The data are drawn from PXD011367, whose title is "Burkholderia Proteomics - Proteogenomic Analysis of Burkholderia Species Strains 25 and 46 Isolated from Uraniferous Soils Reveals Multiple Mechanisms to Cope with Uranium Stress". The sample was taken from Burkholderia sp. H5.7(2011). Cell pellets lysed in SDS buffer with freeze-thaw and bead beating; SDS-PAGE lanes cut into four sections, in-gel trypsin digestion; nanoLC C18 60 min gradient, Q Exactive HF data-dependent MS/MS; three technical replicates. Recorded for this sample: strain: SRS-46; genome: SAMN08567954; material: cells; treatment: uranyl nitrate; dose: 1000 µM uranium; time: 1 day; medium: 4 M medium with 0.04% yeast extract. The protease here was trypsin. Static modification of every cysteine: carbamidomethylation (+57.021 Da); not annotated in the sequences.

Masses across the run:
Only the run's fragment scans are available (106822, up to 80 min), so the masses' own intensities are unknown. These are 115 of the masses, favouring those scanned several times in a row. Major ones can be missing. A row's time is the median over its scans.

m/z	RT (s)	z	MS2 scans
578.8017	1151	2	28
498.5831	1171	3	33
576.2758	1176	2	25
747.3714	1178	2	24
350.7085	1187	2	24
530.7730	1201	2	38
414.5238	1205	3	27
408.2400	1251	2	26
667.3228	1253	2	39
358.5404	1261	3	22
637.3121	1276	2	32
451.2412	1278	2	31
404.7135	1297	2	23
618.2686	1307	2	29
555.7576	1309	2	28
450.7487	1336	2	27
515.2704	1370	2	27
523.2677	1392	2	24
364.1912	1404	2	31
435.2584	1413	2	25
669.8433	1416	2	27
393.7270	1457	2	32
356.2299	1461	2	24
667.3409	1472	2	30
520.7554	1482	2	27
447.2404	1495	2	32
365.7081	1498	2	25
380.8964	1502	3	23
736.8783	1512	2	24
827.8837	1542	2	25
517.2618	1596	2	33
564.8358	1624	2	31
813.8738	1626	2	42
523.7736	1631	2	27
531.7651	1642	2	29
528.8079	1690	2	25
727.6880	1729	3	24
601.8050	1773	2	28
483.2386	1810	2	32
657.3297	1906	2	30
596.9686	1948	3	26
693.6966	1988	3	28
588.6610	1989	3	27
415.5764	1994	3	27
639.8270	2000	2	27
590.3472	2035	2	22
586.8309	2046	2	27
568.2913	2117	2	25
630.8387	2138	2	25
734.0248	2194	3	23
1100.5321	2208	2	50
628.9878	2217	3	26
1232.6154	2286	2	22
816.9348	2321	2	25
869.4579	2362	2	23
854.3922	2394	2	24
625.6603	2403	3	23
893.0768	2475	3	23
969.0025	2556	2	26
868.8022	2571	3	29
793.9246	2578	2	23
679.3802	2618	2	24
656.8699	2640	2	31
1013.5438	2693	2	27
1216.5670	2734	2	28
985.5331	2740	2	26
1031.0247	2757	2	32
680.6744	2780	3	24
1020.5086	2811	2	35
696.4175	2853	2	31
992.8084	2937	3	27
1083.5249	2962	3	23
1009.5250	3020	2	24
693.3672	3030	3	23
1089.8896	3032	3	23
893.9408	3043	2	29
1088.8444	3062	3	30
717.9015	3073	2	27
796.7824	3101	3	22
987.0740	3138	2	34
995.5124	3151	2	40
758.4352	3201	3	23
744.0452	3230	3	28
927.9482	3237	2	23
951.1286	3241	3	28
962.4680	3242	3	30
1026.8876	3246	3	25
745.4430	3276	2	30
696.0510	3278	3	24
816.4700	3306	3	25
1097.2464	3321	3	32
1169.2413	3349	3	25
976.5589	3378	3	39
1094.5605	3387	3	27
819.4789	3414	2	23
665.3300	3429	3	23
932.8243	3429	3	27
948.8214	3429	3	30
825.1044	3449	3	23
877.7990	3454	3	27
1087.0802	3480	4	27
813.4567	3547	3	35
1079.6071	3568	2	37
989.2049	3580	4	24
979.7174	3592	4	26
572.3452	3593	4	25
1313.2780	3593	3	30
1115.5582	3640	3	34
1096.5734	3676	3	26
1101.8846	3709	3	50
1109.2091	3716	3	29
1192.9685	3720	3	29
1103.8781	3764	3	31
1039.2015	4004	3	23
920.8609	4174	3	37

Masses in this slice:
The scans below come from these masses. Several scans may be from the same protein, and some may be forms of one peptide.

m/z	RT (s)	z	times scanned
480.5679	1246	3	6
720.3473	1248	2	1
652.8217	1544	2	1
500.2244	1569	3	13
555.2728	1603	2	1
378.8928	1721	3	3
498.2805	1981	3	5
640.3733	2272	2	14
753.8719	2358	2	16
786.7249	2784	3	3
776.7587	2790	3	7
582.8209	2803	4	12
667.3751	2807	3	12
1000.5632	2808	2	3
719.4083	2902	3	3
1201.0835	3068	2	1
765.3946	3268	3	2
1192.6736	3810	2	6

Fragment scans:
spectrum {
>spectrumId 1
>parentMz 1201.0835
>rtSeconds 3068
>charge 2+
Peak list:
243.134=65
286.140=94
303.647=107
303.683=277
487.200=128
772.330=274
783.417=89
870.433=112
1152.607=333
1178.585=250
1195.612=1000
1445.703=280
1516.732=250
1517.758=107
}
Fragment assignments:
1195.61: y10
1445.70: y12
772.33: b7
1516.73: y13
1178.59: y10-NH3
487.20: b4
870.43: y7
286.14: int DLG
783.42: y6
243.13: b2
Shortlist: {"IEEDLGDIASYPGK(+43.01)SAFYNLR": "40%", "none of these": "60%"}
Source protein: Enolase (eno, A0AA88Z326, Burkholderia cepacia), if the peptide is right

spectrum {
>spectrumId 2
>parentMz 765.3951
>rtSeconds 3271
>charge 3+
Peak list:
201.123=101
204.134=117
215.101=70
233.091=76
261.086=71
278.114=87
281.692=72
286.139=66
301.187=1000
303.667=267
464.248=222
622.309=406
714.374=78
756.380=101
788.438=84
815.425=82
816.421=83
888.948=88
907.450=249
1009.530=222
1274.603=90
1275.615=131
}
Fragment assignments:
301.19: y3
622.31: y6
907.45: y9
464.25: y4
204.13: y2
278.11: b2
788.44: b6
261.09: b2-NH3
286.14: int DLG
Shortlist: {"YNQLLRIEEDLGDIASYPGK": "90%"}
Source protein: Enolase (eno, A0AA88Z326, Burkholderia cepacia)

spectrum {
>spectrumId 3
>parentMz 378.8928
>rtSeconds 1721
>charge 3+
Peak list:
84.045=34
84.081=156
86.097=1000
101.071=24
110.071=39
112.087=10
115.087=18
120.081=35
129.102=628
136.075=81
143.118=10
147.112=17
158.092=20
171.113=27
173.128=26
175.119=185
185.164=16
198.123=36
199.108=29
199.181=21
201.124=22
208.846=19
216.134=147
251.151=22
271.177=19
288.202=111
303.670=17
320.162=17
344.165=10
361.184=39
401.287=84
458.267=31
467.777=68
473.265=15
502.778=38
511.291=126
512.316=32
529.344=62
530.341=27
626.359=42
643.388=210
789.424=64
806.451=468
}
Fragment assignments:
86.10: L/I immonium
806.45: y6
643.39: y5
175.12: y1
84.08: K-NH3 immonium
216.13: int SK
511.29: y8^2
288.20: y2
401.29: y3
136.08: Y immonium
467.78: y7^2
789.42: y6-NH3
529.34: y4
626.36: y5-NH3
502.78: y8-NH3^2
198.12: int SK-H2O
84.05: Q-NH3 immonium
512.32: y4-NH3
173.13: a2
101.07: Q immonium
201.12: b2
158.09: y1-NH3
271.18: y2-NH3
112.09: R-NH3 immonium
Shortlist: {"ISKYNQLLR": "99%"}
Source protein: Enolase (eno, A0AA88Z326, Burkholderia cepacia)

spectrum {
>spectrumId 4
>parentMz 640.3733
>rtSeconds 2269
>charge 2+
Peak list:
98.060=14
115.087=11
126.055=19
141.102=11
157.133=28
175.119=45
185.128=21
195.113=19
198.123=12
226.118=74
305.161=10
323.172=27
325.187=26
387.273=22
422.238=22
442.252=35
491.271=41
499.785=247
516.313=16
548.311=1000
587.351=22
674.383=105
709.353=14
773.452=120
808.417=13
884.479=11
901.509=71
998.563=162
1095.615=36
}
Fragment assignments:
548.31: y10^2
499.79: y9^2
998.56: y9
773.45: y7
674.38: y6
226.12: int PQ
901.51: y8
175.12: y1
491.27: y9-NH3^2
1095.62: y10
442.25: y8-H2O^2
157.13: a2
323.17: int PPQ
325.19: int PQV
587.35: y5
422.24: int PPQV
387.27: y3
185.13: b2
195.11: int PP
516.31: y4
198.12: int PQ-CO
884.48: y8-NH3
Shortlist: {"LAPPQVSAEVLR": "99%"}
Source protein: a variant or close relative of Chaperone protein DnaK (dnaK, P42373, Burkholderia cepacia)

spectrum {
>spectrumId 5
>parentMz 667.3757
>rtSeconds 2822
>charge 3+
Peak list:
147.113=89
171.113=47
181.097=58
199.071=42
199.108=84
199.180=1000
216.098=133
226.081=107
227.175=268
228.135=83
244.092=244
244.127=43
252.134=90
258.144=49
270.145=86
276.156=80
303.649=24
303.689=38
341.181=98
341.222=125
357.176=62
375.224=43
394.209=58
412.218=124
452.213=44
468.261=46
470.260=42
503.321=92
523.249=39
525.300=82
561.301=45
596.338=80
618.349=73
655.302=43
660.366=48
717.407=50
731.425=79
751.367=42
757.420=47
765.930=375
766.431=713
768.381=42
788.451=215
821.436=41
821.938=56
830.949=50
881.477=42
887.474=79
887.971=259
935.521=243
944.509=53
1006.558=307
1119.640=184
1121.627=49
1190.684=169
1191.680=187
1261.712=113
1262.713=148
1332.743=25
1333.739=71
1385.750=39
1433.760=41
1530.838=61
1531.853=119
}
Fragment assignments:
199.18: a2
765.93: y15^2
1006.56: y9
227.18: b2
244.09: int NE
935.52: y8
788.45: y7
1191.68: y11 M+1
1119.64: y10
1190.68: y11
1262.71: y12 M+1
216.10: int NE-CO
341.22: b3
412.22: int PTAAA
1261.71: y12
226.08: int NE-H2O
341.18: int PTAA
503.32: y4
252.13: int PTA-H2O
147.11: y1
270.15: int PTA
199.11: int PT
228.14: int IN
525.30: int PTAAAL
276.16: y2
887.47: y17^2
731.43: y6
618.35: y5
357.18: int INE
1530.84: y15
181.10: int PT-H2O
821.94: y16-NH3^2
717.41: y14^2
258.14: y2-H2O
171.11: int GL
757.42: y15-NH3^2
468.26: y8^2
375.22: y3
470.26: b4
881.48: b9
821.44: y16-H2O^2
1332.74: y13
Shortlist: {"IINEPTAAALAFGLDKVEK": "99%"}
Source protein: a variant or close relative of Chaperone protein DnaK (dnaK, P42373, Burkholderia cepacia)

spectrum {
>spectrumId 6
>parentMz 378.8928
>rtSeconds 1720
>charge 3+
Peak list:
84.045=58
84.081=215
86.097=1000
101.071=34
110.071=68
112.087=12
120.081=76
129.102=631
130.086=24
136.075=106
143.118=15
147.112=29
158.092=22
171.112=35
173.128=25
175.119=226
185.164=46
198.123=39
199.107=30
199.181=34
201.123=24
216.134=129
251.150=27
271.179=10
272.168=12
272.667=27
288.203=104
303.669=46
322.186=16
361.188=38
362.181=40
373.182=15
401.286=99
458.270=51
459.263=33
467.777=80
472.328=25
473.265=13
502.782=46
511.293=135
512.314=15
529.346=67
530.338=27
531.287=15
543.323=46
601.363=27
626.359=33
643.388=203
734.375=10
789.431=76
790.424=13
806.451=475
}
Same precursor as scan 3 and at about the same time. Shared peaks include that scan's y1, y2, y3, y4, y5, y6, y7^2 and y8^2.
Fragment assignments:
86.10: L/I immonium
806.45: y6
175.12: y1
84.08: K-NH3 immonium
643.39: y5
511.29: y8^2
216.13: int SK
136.08: Y immonium
288.20: y2
401.29: y3
467.78: y7^2
789.43: y6-NH3
529.35: y4
84.05: Q-NH3 immonium
502.78: y8-NH3^2
303.67: b5^2
198.12: int SK-H2O
101.07: Q immonium
459.26: y7-NH3^2
626.36: y5-NH3
173.13: a2
201.12: b2
158.09: y1-NH3
512.31: y4-NH3
112.09: R-NH3 immonium
271.18: y2-NH3
Shortlist: {"ISKYNQLLR": "99%"}
Source protein: Enolase (eno, A0AA88Z326, Burkholderia cepacia)

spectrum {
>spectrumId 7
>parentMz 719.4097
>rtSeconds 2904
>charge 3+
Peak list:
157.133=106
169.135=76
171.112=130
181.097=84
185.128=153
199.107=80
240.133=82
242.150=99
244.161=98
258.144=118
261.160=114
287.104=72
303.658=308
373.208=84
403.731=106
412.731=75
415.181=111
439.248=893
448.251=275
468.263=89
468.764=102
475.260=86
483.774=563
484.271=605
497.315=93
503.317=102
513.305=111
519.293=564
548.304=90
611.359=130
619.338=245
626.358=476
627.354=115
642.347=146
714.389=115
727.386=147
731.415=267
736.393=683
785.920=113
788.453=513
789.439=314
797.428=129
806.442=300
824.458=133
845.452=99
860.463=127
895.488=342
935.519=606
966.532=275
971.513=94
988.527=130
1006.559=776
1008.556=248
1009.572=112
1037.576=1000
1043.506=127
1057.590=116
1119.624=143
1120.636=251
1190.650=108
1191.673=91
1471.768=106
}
Relative to scan 5, the neutral mass is about 156.10 Da heavier. Recurring here: scan 5's y4, y7, y8, y8^2, y9 and y10. Moved by the same mass: scan 5's b3 to 497.32 (b4 here), b4 to 626.36 (b5 here), b9 to 1037.58 (b10 here).
Fragment assignments:
1037.58: b10
439.25: b8-H2O^2
1006.56: y9
935.52: y8
519.29: b10^2
483.77: b9^2
788.45: y7
626.36: b5
895.49: b8
806.44: b7-H2O
448.25: b8^2
966.53: b9
185.13: int AL
1119.62: y10
824.46: b7
988.53: y9-H2O
611.36: b12^2
171.11: int GL
258.14: y2-H2O
1009.57: a10
403.73: b7-H2O^2
157.13: int AL-CO
503.32: y4
468.76: y8^2 M+1
497.32: b4
468.26: y8^2
475.26: b9-NH3^2
181.10: int PT-H2O
199.11: int PT
412.73: b7^2
Shortlist: {"RIINEPTAAALAFGLDKVEK": "99%"}
Source protein: a variant or close relative of Chaperone protein DnaK (dnaK, P42373, Burkholderia cepacia)

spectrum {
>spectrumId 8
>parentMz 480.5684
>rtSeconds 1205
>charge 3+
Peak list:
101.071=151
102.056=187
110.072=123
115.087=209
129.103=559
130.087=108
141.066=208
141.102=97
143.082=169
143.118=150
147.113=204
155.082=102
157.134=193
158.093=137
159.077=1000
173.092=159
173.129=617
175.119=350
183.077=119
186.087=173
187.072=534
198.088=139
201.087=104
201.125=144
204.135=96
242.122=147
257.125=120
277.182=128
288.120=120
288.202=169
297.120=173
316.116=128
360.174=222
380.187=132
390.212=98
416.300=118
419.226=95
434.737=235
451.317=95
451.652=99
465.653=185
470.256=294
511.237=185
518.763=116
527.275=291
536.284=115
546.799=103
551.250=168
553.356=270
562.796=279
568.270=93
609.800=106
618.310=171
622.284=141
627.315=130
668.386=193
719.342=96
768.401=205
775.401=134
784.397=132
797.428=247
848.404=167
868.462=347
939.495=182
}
Fragment assignments:
159.08: a2
187.07: b2
175.12: y1
868.46: y7
470.26: y8^2
527.28: y9^2
562.80: y10^2
553.36: y4
797.43: y6
434.74: y7^2
115.09: int AA-CO
668.39: y5
102.06: E immonium
939.50: y8
186.09: int AN
618.31: y11-H2O^2
143.08: int AA
288.20: y2
173.09: int AE-CO
158.09: y1-NH3
627.32: y11^2
277.18: y4^2
316.12: b3
110.07: H immonium
257.13: int ANA
288.12: a3
183.08: int AE-H2O
416.30: y3
518.76: y9-NH3^2
201.09: int AE
390.21: y6-H2O^2
Shortlist: {"DAEANAAEDHKLR": "99%"}
Source protein: a variant or close relative of Chaperone protein DnaK (dnaK, P42373, Burkholderia cepacia)

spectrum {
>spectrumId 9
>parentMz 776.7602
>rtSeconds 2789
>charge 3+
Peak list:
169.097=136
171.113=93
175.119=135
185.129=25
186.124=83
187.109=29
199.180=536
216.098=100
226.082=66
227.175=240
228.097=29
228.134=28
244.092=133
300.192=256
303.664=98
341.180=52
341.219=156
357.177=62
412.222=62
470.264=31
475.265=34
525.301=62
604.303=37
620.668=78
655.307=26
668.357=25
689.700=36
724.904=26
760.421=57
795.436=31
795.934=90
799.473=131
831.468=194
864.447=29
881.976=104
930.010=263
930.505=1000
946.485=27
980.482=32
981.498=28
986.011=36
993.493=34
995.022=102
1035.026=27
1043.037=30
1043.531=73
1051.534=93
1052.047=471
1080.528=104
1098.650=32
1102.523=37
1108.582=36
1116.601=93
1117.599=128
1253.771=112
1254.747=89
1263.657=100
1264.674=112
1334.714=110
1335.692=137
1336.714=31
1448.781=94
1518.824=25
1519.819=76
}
Against scan 5, the neutral mass is about 328.15 Da heavier. The peaks in common include that scan's b2, b3 and b4. Shifted by that mass: that scan's y1 to 475.27 (y4 here), y2 to 604.30 (y5 here), y4 to 831.47 (y7 here), y5 to 946.49 (y8 here), y7 to 1116.60 (y10 here).
Fragment assignments:
199.18: a2
930.01: y18^2
227.18: b2
831.47: y7
341.22: b3
175.12: y1
1117.60: y10 M+1
1334.71: y12
1263.66: y11
1116.60: y10
1051.53: y20^2
1043.53: y20-NH3^2 M+1
412.22: int PTAAA
525.30: int PTAAAL
357.18: int INE
341.18: int PTAA
604.30: y5
986.01: y19-NH3^2
475.27: y4
470.26: b4
795.44: y15^2
1043.04: y20-NH3^2
864.45: b9-NH3
946.49: y8
1518.82: y14
668.36: b6
Shortlist: {"IINEPTAAALAFGLDKVEKGDR": "99%"}
Source protein: a variant or close relative of Chaperone protein DnaK (dnaK, P42373, Burkholderia cepacia)

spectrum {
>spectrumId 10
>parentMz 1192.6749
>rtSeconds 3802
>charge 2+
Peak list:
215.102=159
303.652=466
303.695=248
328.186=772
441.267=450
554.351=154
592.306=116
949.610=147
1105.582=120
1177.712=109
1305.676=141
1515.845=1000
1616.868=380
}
Fragment assignments:
1515.85: y15
328.19: b3
441.27: b4
1616.87: y16
215.10: b2
554.35: b5
1305.68: y13
1105.58: y11
592.31: y6
Shortlist: {"DVLLLDVTPLSLGIETLGGVMTK": "90%"}
Source protein: a variant or close relative of Chaperone protein DnaK (dnaK, P42373, Burkholderia cepacia)

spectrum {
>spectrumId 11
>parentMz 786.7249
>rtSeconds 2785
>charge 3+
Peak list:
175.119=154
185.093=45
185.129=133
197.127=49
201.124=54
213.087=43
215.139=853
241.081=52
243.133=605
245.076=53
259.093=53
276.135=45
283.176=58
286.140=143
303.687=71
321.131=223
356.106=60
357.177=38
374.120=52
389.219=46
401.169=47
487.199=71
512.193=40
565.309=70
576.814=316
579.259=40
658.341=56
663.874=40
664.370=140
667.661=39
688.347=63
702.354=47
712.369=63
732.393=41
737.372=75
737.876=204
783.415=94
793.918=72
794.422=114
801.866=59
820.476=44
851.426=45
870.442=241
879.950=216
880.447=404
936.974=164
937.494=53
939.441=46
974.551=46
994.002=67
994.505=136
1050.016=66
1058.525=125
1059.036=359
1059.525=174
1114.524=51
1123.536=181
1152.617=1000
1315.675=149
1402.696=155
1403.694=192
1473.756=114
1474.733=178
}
Fragment assignments:
1152.62: y10
215.14: a2
243.13: b2
880.45: y16^2 M+1
576.81: y10^2
870.44: y7
879.95: y16^2
1403.69: y12 M+1
1402.70: y12
175.12: y1
1315.68: y11
286.14: int DLG
994.51: y18^2 M+1
185.13: int IA
1058.53: y19^2
794.42: y14^2 M+1
1473.76: y13
783.42: y6
737.37: y13^2
793.92: y14^2
487.20: b4
565.31: y4
994.00: y18^2
1050.02: y19-NH3^2
712.37: y5
356.11: int EED-H2O
283.18: int PGK
658.34: y11^2
245.08: int ED
259.09: int EE
241.08: int EE-H2O
374.12: int EED
1114.52: y20-NH3^2
851.43: y15^2
357.18: int GDIA
Shortlist: {"IEEDLGDIASYPGKSAFYNLR": "99%"}
Source protein: Enolase (eno, A0AA88Z326, Burkholderia cepacia)

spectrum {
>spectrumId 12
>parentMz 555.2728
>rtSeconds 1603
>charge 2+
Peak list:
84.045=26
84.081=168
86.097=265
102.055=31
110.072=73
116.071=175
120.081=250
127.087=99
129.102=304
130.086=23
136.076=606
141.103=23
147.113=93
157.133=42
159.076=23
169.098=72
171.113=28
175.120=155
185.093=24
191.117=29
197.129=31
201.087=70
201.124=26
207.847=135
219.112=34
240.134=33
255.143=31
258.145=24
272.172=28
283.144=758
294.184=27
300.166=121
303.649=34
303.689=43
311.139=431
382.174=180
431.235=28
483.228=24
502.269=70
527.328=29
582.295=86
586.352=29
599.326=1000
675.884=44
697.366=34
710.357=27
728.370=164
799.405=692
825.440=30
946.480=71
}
Fragment assignments:
599.33: y6
283.14: a2
799.41: y8
136.08: Y immonium
311.14: b2
120.08: F immonium
382.17: b3
728.37: y7
175.12: y1
300.17: y6^2
582.30: y6-NH3
169.10: int PA
946.48: y9
502.27: y5
201.09: int AE
219.11: int FA
240.13: int PAA
102.06: E immonium
191.12: int FA-CO
431.24: y4
710.36: y7-H2O
84.05: E-H2O immonium
141.10: int PA-CO
Shortlist: {"YFAEPAAGQR": "99%"}
Source protein: Luciferase-like monooxygenase (DF015_05485, A0AB74DC07, Burkholderia ubonensis)

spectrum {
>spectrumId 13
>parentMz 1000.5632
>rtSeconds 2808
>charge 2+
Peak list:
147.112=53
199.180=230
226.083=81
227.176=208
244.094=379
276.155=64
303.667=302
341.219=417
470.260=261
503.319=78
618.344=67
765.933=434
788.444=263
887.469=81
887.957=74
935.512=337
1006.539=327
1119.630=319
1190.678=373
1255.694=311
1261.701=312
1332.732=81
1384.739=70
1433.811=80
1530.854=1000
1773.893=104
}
The same neutral mass as scan 5, at another charge and at about the same time. Recurring here: scan 5's y9, y10, y11, y12, y13, y15, y15^2 and y17^2.
Fragment assignments:
1530.85: y15
765.93: y15^2
341.22: b3
244.09: int NE
1190.68: y11
935.51: y8
1006.54: y9
1119.63: y10
1261.70: y12
788.44: y7
470.26: b4
199.18: a2
227.18: b2
226.08: int NE-H2O
887.47: y17^2
1332.73: y13
1433.81: y14
503.32: y4
618.34: y5
276.16: y2
147.11: y1
Shortlist: {"IINEPTAAALAFGLDKVEK": "99%"}
Source protein: a variant or close relative of Chaperone protein DnaK (dnaK, P42373, Burkholderia cepacia)

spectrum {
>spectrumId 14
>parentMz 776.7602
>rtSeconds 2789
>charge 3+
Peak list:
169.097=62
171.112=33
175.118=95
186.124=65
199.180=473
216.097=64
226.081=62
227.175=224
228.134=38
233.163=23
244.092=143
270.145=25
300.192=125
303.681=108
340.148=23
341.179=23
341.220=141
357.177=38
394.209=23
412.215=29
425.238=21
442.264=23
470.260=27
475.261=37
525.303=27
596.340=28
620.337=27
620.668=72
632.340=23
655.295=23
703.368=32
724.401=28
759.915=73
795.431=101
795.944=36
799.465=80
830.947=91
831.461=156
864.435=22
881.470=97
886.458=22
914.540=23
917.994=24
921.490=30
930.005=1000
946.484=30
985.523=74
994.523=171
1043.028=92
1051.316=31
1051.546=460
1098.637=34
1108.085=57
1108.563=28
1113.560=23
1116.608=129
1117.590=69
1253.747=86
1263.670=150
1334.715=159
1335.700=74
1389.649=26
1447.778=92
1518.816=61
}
The same precursor as scan 9 and at about the same time. Shared peaks include that scan's y8, y10, y11, y12, y14, y15^2, y18^2 and y20^2.
Fragment assignments:
930.01: y18^2
199.18: a2
1051.55: y20^2
227.18: b2
994.52: y19^2
1334.72: y12
831.46: y7
1263.67: y11
244.09: int NE
341.22: b3
1116.61: y10
795.43: y15^2
881.47: b9
175.12: y1
1447.78: y13
1043.03: y20-NH3^2
830.95: y16^2
985.52: y19-H2O^2
759.92: y14^2
186.12: int KG
216.10: int NE-CO
226.08: int NE-H2O
1518.82: y14
1108.09: y21^2
357.18: int INE
228.13: int IN
475.26: y4
171.11: int GL
703.37: y6
921.49: y18-NH3^2
946.48: y8
412.22: int PTAAA
724.40: y13^2
525.30: int PTAAAL
470.26: b4
270.15: int PTA
632.34: y11^2
341.18: int PTAA
442.26: a4
864.44: b9-NH3
Shortlist: {"IINEPTAAALAFGLDKVEKGDR": "99%"}
Source protein: a variant or close relative of Chaperone protein DnaK (dnaK, P42373, Burkholderia cepacia)

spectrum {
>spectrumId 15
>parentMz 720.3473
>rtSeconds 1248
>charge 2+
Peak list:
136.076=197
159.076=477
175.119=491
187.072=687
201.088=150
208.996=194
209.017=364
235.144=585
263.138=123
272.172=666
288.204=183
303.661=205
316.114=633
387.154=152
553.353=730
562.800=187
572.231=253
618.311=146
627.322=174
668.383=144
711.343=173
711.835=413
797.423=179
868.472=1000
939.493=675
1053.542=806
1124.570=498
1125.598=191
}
The same neutral mass as scan 8, at another charge. Shared peaks include scan 8's y2, y4, y5, y6, y7, y8, y10^2 and y11^2.
Fragment assignments:
868.47: y7
1053.54: y9
553.35: y4
187.07: b2
939.49: y8
316.11: b3
1124.57: y10
175.12: y1
159.08: a2
711.84: parent-NH3^2
572.23: b6
562.80: y10^2
288.20: y2
797.42: y6
627.32: y11^2
711.34: parent-H2O^2
387.15: b4
201.09: int AE
618.31: y11-H2O^2
668.38: y5
Shortlist: {"DAEANAAEDHKLR": "99%"}
Source protein: a variant or close relative of Chaperone protein DnaK (dnaK, P42373, Burkholderia cepacia)

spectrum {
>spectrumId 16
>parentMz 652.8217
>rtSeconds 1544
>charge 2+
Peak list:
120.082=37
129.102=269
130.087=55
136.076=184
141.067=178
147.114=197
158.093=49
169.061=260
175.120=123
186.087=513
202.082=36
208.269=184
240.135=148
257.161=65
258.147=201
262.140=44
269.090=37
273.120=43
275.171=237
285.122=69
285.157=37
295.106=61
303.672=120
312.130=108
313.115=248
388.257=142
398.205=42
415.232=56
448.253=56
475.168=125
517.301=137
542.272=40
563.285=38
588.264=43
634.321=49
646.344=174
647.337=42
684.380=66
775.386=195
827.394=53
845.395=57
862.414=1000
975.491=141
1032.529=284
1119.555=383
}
Fragment assignments:
862.41: y7
186.09: b2
1119.56: y10
1032.53: y9
129.10: y1-H2O
169.06: b2-NH3
313.12: b4-NH3
275.17: y2
258.15: y2-NH3
147.11: y1
775.39: y6
646.34: y5
388.26: y3
975.49: y8
517.30: y4
475.17: int SEEE
312.13: b4-H2O
257.16: y2-H2O
845.40: y7-NH3
130.09: y1-NH3
158.09: a2
273.12: b3
202.08: int NS
Shortlist: {"ANSGLSEEEIQK": "99%"}
Source protein: a variant or close relative of Chaperone protein DnaK (dnaK, P42373, Burkholderia cepacia)

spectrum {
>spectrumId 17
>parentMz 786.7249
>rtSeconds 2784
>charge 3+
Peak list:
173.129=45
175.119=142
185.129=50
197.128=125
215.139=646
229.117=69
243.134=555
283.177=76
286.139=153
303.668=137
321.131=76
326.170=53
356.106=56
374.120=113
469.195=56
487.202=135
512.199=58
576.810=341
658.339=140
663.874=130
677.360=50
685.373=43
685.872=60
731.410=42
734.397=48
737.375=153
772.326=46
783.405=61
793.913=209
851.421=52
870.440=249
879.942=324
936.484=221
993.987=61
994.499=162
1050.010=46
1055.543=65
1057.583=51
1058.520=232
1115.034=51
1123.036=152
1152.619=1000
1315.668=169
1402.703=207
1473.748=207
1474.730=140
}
The same precursor as scan 11 and at about the same time. The peaks in common include that scan's y12, y13, y13^2, y14^2, y15^2, y16^2, y18^2 and y19^2.
Fragment assignments:
1152.62: y10
215.14: a2
243.13: b2
576.81: y10^2
879.94: y16^2
870.44: y7
1058.52: y19^2
936.48: y17^2
793.91: y14^2
1402.70: y12
1473.75: y13
1315.67: y11
737.38: y13^2
286.14: int DLG
1123.04: y20^2
175.12: y1
658.34: y11^2
487.20: b4
374.12: int EED
283.18: int PGK
229.12: int DL
1055.54: y9
993.99: y18^2
783.41: y6
469.20: b4-H2O
356.11: int EED-H2O
851.42: y15^2
185.13: int IA
1050.01: y19-NH3^2
772.33: b7
Shortlist: {"IEEDLGDIASYPGKSAFYNLR": "99%"}
Source protein: Enolase (eno, A0AA88Z326, Burkholderia cepacia)

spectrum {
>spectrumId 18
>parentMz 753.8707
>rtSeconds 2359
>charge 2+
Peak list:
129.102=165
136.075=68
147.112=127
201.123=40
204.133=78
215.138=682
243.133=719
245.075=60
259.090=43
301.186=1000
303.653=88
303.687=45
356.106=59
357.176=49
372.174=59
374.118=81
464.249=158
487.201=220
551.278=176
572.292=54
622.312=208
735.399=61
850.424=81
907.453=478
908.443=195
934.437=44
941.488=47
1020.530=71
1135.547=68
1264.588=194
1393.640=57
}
Against scan 2, this peptide measures about 787.44 Da lighter. The peaks in common include scan 2's y2, y3, y4, y6 and y9.
Fragment assignments:
301.19: y3
243.13: b2
215.14: a2
907.45: y9
487.20: b4
622.31: y6
1264.59: y12
551.28: y5
129.10: y1-H2O
464.25: y4
147.11: y1
850.42: y8
374.12: int EED
204.13: y2
1020.53: y10
1135.55: y11
136.08: Y immonium
735.40: y7
245.08: int ED
356.11: int EED-H2O
372.17: b3
1393.64: y13
357.18: int GDIA
259.09: int EE
Shortlist: {"IEEDLGDIASYPGK": "99%"}
Source protein: Enolase (eno, A0AA88Z326, Burkholderia cepacia)

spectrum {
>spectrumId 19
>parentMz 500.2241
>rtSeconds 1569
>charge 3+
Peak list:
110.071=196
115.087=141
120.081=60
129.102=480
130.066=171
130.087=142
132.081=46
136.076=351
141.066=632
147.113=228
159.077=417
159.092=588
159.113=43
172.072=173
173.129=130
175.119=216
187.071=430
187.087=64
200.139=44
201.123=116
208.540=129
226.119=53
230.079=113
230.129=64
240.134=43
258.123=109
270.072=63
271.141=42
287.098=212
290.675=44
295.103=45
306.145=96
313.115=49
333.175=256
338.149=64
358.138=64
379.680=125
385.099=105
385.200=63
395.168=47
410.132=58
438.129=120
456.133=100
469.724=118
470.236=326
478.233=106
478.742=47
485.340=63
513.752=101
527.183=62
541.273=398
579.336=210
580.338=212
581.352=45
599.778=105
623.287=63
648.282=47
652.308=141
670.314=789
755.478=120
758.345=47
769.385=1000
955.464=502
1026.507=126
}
Fragment assignments:
769.39: y7
670.31: y6
159.09: W immonium
955.46: y8
129.10: y1-H2O
187.07: b2
159.08: a2
541.27: y5
470.24: y4
333.18: y3
147.11: y1
287.10: int DNG
110.07: H immonium
172.07: int NG
130.07: y2-NH3^2
130.09: y1-NH3
652.31: y6-H2O
1026.51: y9
469.72: y8-NH3^2
230.08: int DN
258.12: int AW
478.23: y8^2
599.78: y11^2
513.75: y9^2
456.13: b5-NH3
338.15: int EAH
230.13: int AW-CO
358.14: b4
385.20: y7^2
527.18: b6-NH3
395.17: int EAHG
648.28: y12-NH3^2
271.14: y5^2
Shortlist: {"ADNGDAWVEAHGEK": "99%"}
Source protein: a variant or close relative of Chaperone protein DnaK (dnaK, P42373, Burkholderia cepacia)

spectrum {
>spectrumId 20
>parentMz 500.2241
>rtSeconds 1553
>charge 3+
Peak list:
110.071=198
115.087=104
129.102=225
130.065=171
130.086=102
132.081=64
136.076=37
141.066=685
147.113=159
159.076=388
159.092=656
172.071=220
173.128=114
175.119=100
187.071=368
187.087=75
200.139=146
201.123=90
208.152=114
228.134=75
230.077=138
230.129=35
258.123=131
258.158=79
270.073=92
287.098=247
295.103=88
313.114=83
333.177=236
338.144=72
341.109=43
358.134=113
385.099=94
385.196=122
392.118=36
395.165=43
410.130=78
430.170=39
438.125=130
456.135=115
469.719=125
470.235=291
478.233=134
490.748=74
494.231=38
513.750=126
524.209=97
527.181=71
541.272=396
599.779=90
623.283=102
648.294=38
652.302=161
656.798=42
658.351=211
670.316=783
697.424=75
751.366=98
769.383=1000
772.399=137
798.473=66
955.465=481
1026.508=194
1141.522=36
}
Same precursor as scan 19 and at about the same time. Shared peaks include that scan's y6, y7, y7^2, y8, y8^2, y9, y9^2 and y11^2.
Fragment assignments:
769.38: y7
670.32: y6
159.09: W immonium
955.47: y8
541.27: y5
159.08: a2
187.07: b2
470.24: y4
287.10: int DNG
333.18: y3
129.10: y1-H2O
172.07: int NG
110.07: H immonium
1026.51: y9
652.30: y6-H2O
147.11: y1
230.08: int DN
478.23: y8^2
258.12: int AW
513.75: y9^2
469.72: y8-NH3^2
385.20: y7^2
456.14: b5-NH3
358.13: b4
130.09: y1-NH3
751.37: y7-H2O
599.78: y11^2
338.14: int EAH
527.18: b6-NH3
341.11: b4-NH3
395.17: int EAHG
656.80: y12^2
430.17: int GDAW
648.29: y12-NH3^2
1141.52: y10
230.13: int AW-CO
Shortlist: {"ADNGDAWVEAHGEK": "99%"}
Source protein: a variant or close relative of Chaperone protein DnaK (dnaK, P42373, Burkholderia cepacia)

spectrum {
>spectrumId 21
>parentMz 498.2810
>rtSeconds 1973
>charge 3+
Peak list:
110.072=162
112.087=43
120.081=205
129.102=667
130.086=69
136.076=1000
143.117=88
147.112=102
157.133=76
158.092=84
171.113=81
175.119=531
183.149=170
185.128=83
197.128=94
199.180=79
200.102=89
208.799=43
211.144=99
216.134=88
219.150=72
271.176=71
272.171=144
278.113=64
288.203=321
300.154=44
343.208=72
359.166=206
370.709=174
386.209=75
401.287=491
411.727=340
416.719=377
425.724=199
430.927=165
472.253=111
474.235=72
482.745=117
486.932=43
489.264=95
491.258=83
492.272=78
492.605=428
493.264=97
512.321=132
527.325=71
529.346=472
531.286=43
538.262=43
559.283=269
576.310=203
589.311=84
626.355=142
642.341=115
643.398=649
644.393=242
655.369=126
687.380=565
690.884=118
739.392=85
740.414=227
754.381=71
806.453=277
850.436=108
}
Against scan 3, the neutral mass is about 358.16 Da heavier. Shared peaks include that scan's y1, y2, y3, y4 and y6. Moved by the same mass: scan 3's b2 to 559.28 (b5 here).
Fragment assignments:
136.08: Y immonium
687.38: b6
175.12: y1
401.29: y3
529.35: y4
492.61: parent-NH3^3
416.72: b7-H2O^2
288.20: y2
806.45: y6
559.28: b5
359.17: b3
425.72: b7^2
430.93: y10^3
626.36: y5-NH3
512.32: y4-NH3
482.75: b8^2
472.25: b4
850.44: b7
216.13: int SK
158.09: y1-NH3
492.27: parent-H2O^3
474.24: b8-NH3^2
271.18: y2-NH3
278.11: int YN
112.09: R-NH3 immonium
538.26: b9-NH3^2
531.29: a5
Shortlist: {"SDRISKYNQLLR": "99%"}
Source protein: Enolase (eno, A0AA88Z326, Burkholderia cepacia)

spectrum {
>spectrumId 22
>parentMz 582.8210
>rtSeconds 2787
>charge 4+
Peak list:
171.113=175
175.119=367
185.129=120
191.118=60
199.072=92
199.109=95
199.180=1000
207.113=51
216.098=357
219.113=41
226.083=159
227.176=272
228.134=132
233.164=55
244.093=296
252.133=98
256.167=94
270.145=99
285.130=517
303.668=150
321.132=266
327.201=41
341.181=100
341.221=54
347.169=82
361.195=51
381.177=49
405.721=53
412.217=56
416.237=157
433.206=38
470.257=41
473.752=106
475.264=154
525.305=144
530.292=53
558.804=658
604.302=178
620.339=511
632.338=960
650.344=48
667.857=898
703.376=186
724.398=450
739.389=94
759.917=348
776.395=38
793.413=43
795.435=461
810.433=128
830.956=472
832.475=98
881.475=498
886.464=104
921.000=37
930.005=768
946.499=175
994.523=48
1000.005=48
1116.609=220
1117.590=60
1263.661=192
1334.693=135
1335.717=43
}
Same neutral mass as scan 9, in a different charge state and at about the same time. Shared peaks include scan 9's y4, y5, y8, y10, y11, y12, y15^2 and y18^2.
Fragment assignments:
199.18: a2
632.34: y11^2
667.86: y12^2
930.01: y18^2
558.80: y10^2
620.34: y18^3
881.48: b9
830.96: y16^2
795.44: y15^2
724.40: y13^2
175.12: y1
216.10: int NE-CO
759.92: y14^2
244.09: int NE
227.18: b2
1116.61: y10
1263.66: y11
703.38: y6
604.30: y5
946.50: y8
171.11: int GL
226.08: int NE-H2O
416.24: y7^2
475.26: y4
525.31: int PTAAAL
1334.69: y12
228.13: int IN
810.43: b8
185.13: int AL
473.75: y8^2
341.18: int PTAA
270.15: int PTA
252.13: int PTA-H2O
199.11: int PT
739.39: b7
256.17: int AAL
347.17: y3
191.12: int AF-CO
412.22: int PTAAA
341.22: b3
530.29: y9^2
650.34: b6-H2O
994.52: y19^2
793.41: b8-NH3
327.20: int AAAL
470.26: b4
219.11: int AF
433.21: int FGLD
921.00: y18-H2O^2
Shortlist: {"IINEPTAAALAFGLDKVEKGDR": "99%"}
Source protein: a variant or close relative of Chaperone protein DnaK (dnaK, P42373, Burkholderia cepacia)

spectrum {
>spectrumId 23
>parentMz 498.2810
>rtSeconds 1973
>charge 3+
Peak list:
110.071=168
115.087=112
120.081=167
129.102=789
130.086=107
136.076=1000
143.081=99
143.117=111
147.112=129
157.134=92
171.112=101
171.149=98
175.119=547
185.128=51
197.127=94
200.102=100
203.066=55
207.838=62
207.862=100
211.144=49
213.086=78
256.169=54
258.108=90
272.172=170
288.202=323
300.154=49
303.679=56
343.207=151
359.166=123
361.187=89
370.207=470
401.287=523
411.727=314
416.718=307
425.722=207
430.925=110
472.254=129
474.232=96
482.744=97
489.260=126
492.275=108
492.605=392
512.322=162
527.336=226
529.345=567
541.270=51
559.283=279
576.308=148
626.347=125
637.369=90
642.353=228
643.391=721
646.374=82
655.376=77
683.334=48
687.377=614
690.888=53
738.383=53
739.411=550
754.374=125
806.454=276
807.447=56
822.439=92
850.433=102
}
The same precursor as scan 21 and at about the same time. Shared peaks include scan 21's b7^2, b8^2, y1, y2, y3, y4, y6 and y10^3.
Fragment assignments:
136.08: Y immonium
643.39: y5
687.38: b6
529.35: y4
175.12: y1
401.29: y3
492.61: parent-NH3^3
288.20: y2
416.72: b7-H2O^2
559.28: b5
806.45: y6
425.72: b7^2
512.32: y4-NH3
472.25: b4
359.17: b3
430.93: y10^3
492.28: parent-H2O^3
850.43: b7
482.74: b8^2
474.23: b8-NH3^2
637.37: y10-NH3^2
203.07: b2
541.27: b5-H2O
Shortlist: {"SDRISKYNQLLR": "99%"}
Source protein: Enolase (eno, A0AA88Z326, Burkholderia cepacia)

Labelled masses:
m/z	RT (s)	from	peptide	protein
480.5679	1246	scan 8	DAEANAAEDHKLR	a variant or close relative of dnaK
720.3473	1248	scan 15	DAEANAAEDHKLR	a variant or close relative of dnaK
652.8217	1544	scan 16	ANSGLSEEEIQK	a variant or close relative of dnaK
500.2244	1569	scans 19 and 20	ADNGDAWVEAHGEK	a variant or close relative of dnaK
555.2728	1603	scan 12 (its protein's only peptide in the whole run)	YFAEPAAGQR	Luciferase-like monooxygenase (A0AB74DC07) (rests on one peptide)
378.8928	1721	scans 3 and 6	ISKYNQLLR	eno
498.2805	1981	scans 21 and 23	SDRISKYNQLLR	eno
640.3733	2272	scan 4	LAPPQVSAEVLR	a variant or close relative of dnaK
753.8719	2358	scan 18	IEEDLGDIASYPGK	eno
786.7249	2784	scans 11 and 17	IEEDLGDIASYPGKSAFYNLR	eno
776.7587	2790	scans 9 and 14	IINEPTAAALAFGLDKVEKGDR	a variant or close relative of dnaK
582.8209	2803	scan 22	IINEPTAAALAFGLDKVEKGDR	a variant or close relative of dnaK
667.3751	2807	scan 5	IINEPTAAALAFGLDKVEK	a variant or close relative of dnaK
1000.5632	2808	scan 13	IINEPTAAALAFGLDKVEK	a variant or close relative of dnaK
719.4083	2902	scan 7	RIINEPTAAALAFGLDKVEK	a variant or close relative of dnaK
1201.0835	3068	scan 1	IEEDLGDIASYPGK(+43.01)SAFYNLR (only a guess)	eno, if the peptide is right
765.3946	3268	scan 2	YNQLLRIEEDLGDIASYPGK	eno
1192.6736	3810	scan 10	DVLLLDVTPLSLGIETLGGVMTK	a variant or close relative of dnaK

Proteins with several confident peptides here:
- Scans 2, 3, 6, 11, 17, 18, 21 and 23: 5 peptides of Enolase (eno, A0AA88Z326, Burkholderia cepacia). These scans cover residues 395-427 of its 427 residues. Scan 1 may belong here too.
- Scans 4, 5, 7, 8, 9, 10, 13, 14, 15, 16, 19, 20 and 22: 8 peptides of Chaperone protein DnaK (dnaK, P42373, Burkholderia cepacia) or of its close relatives.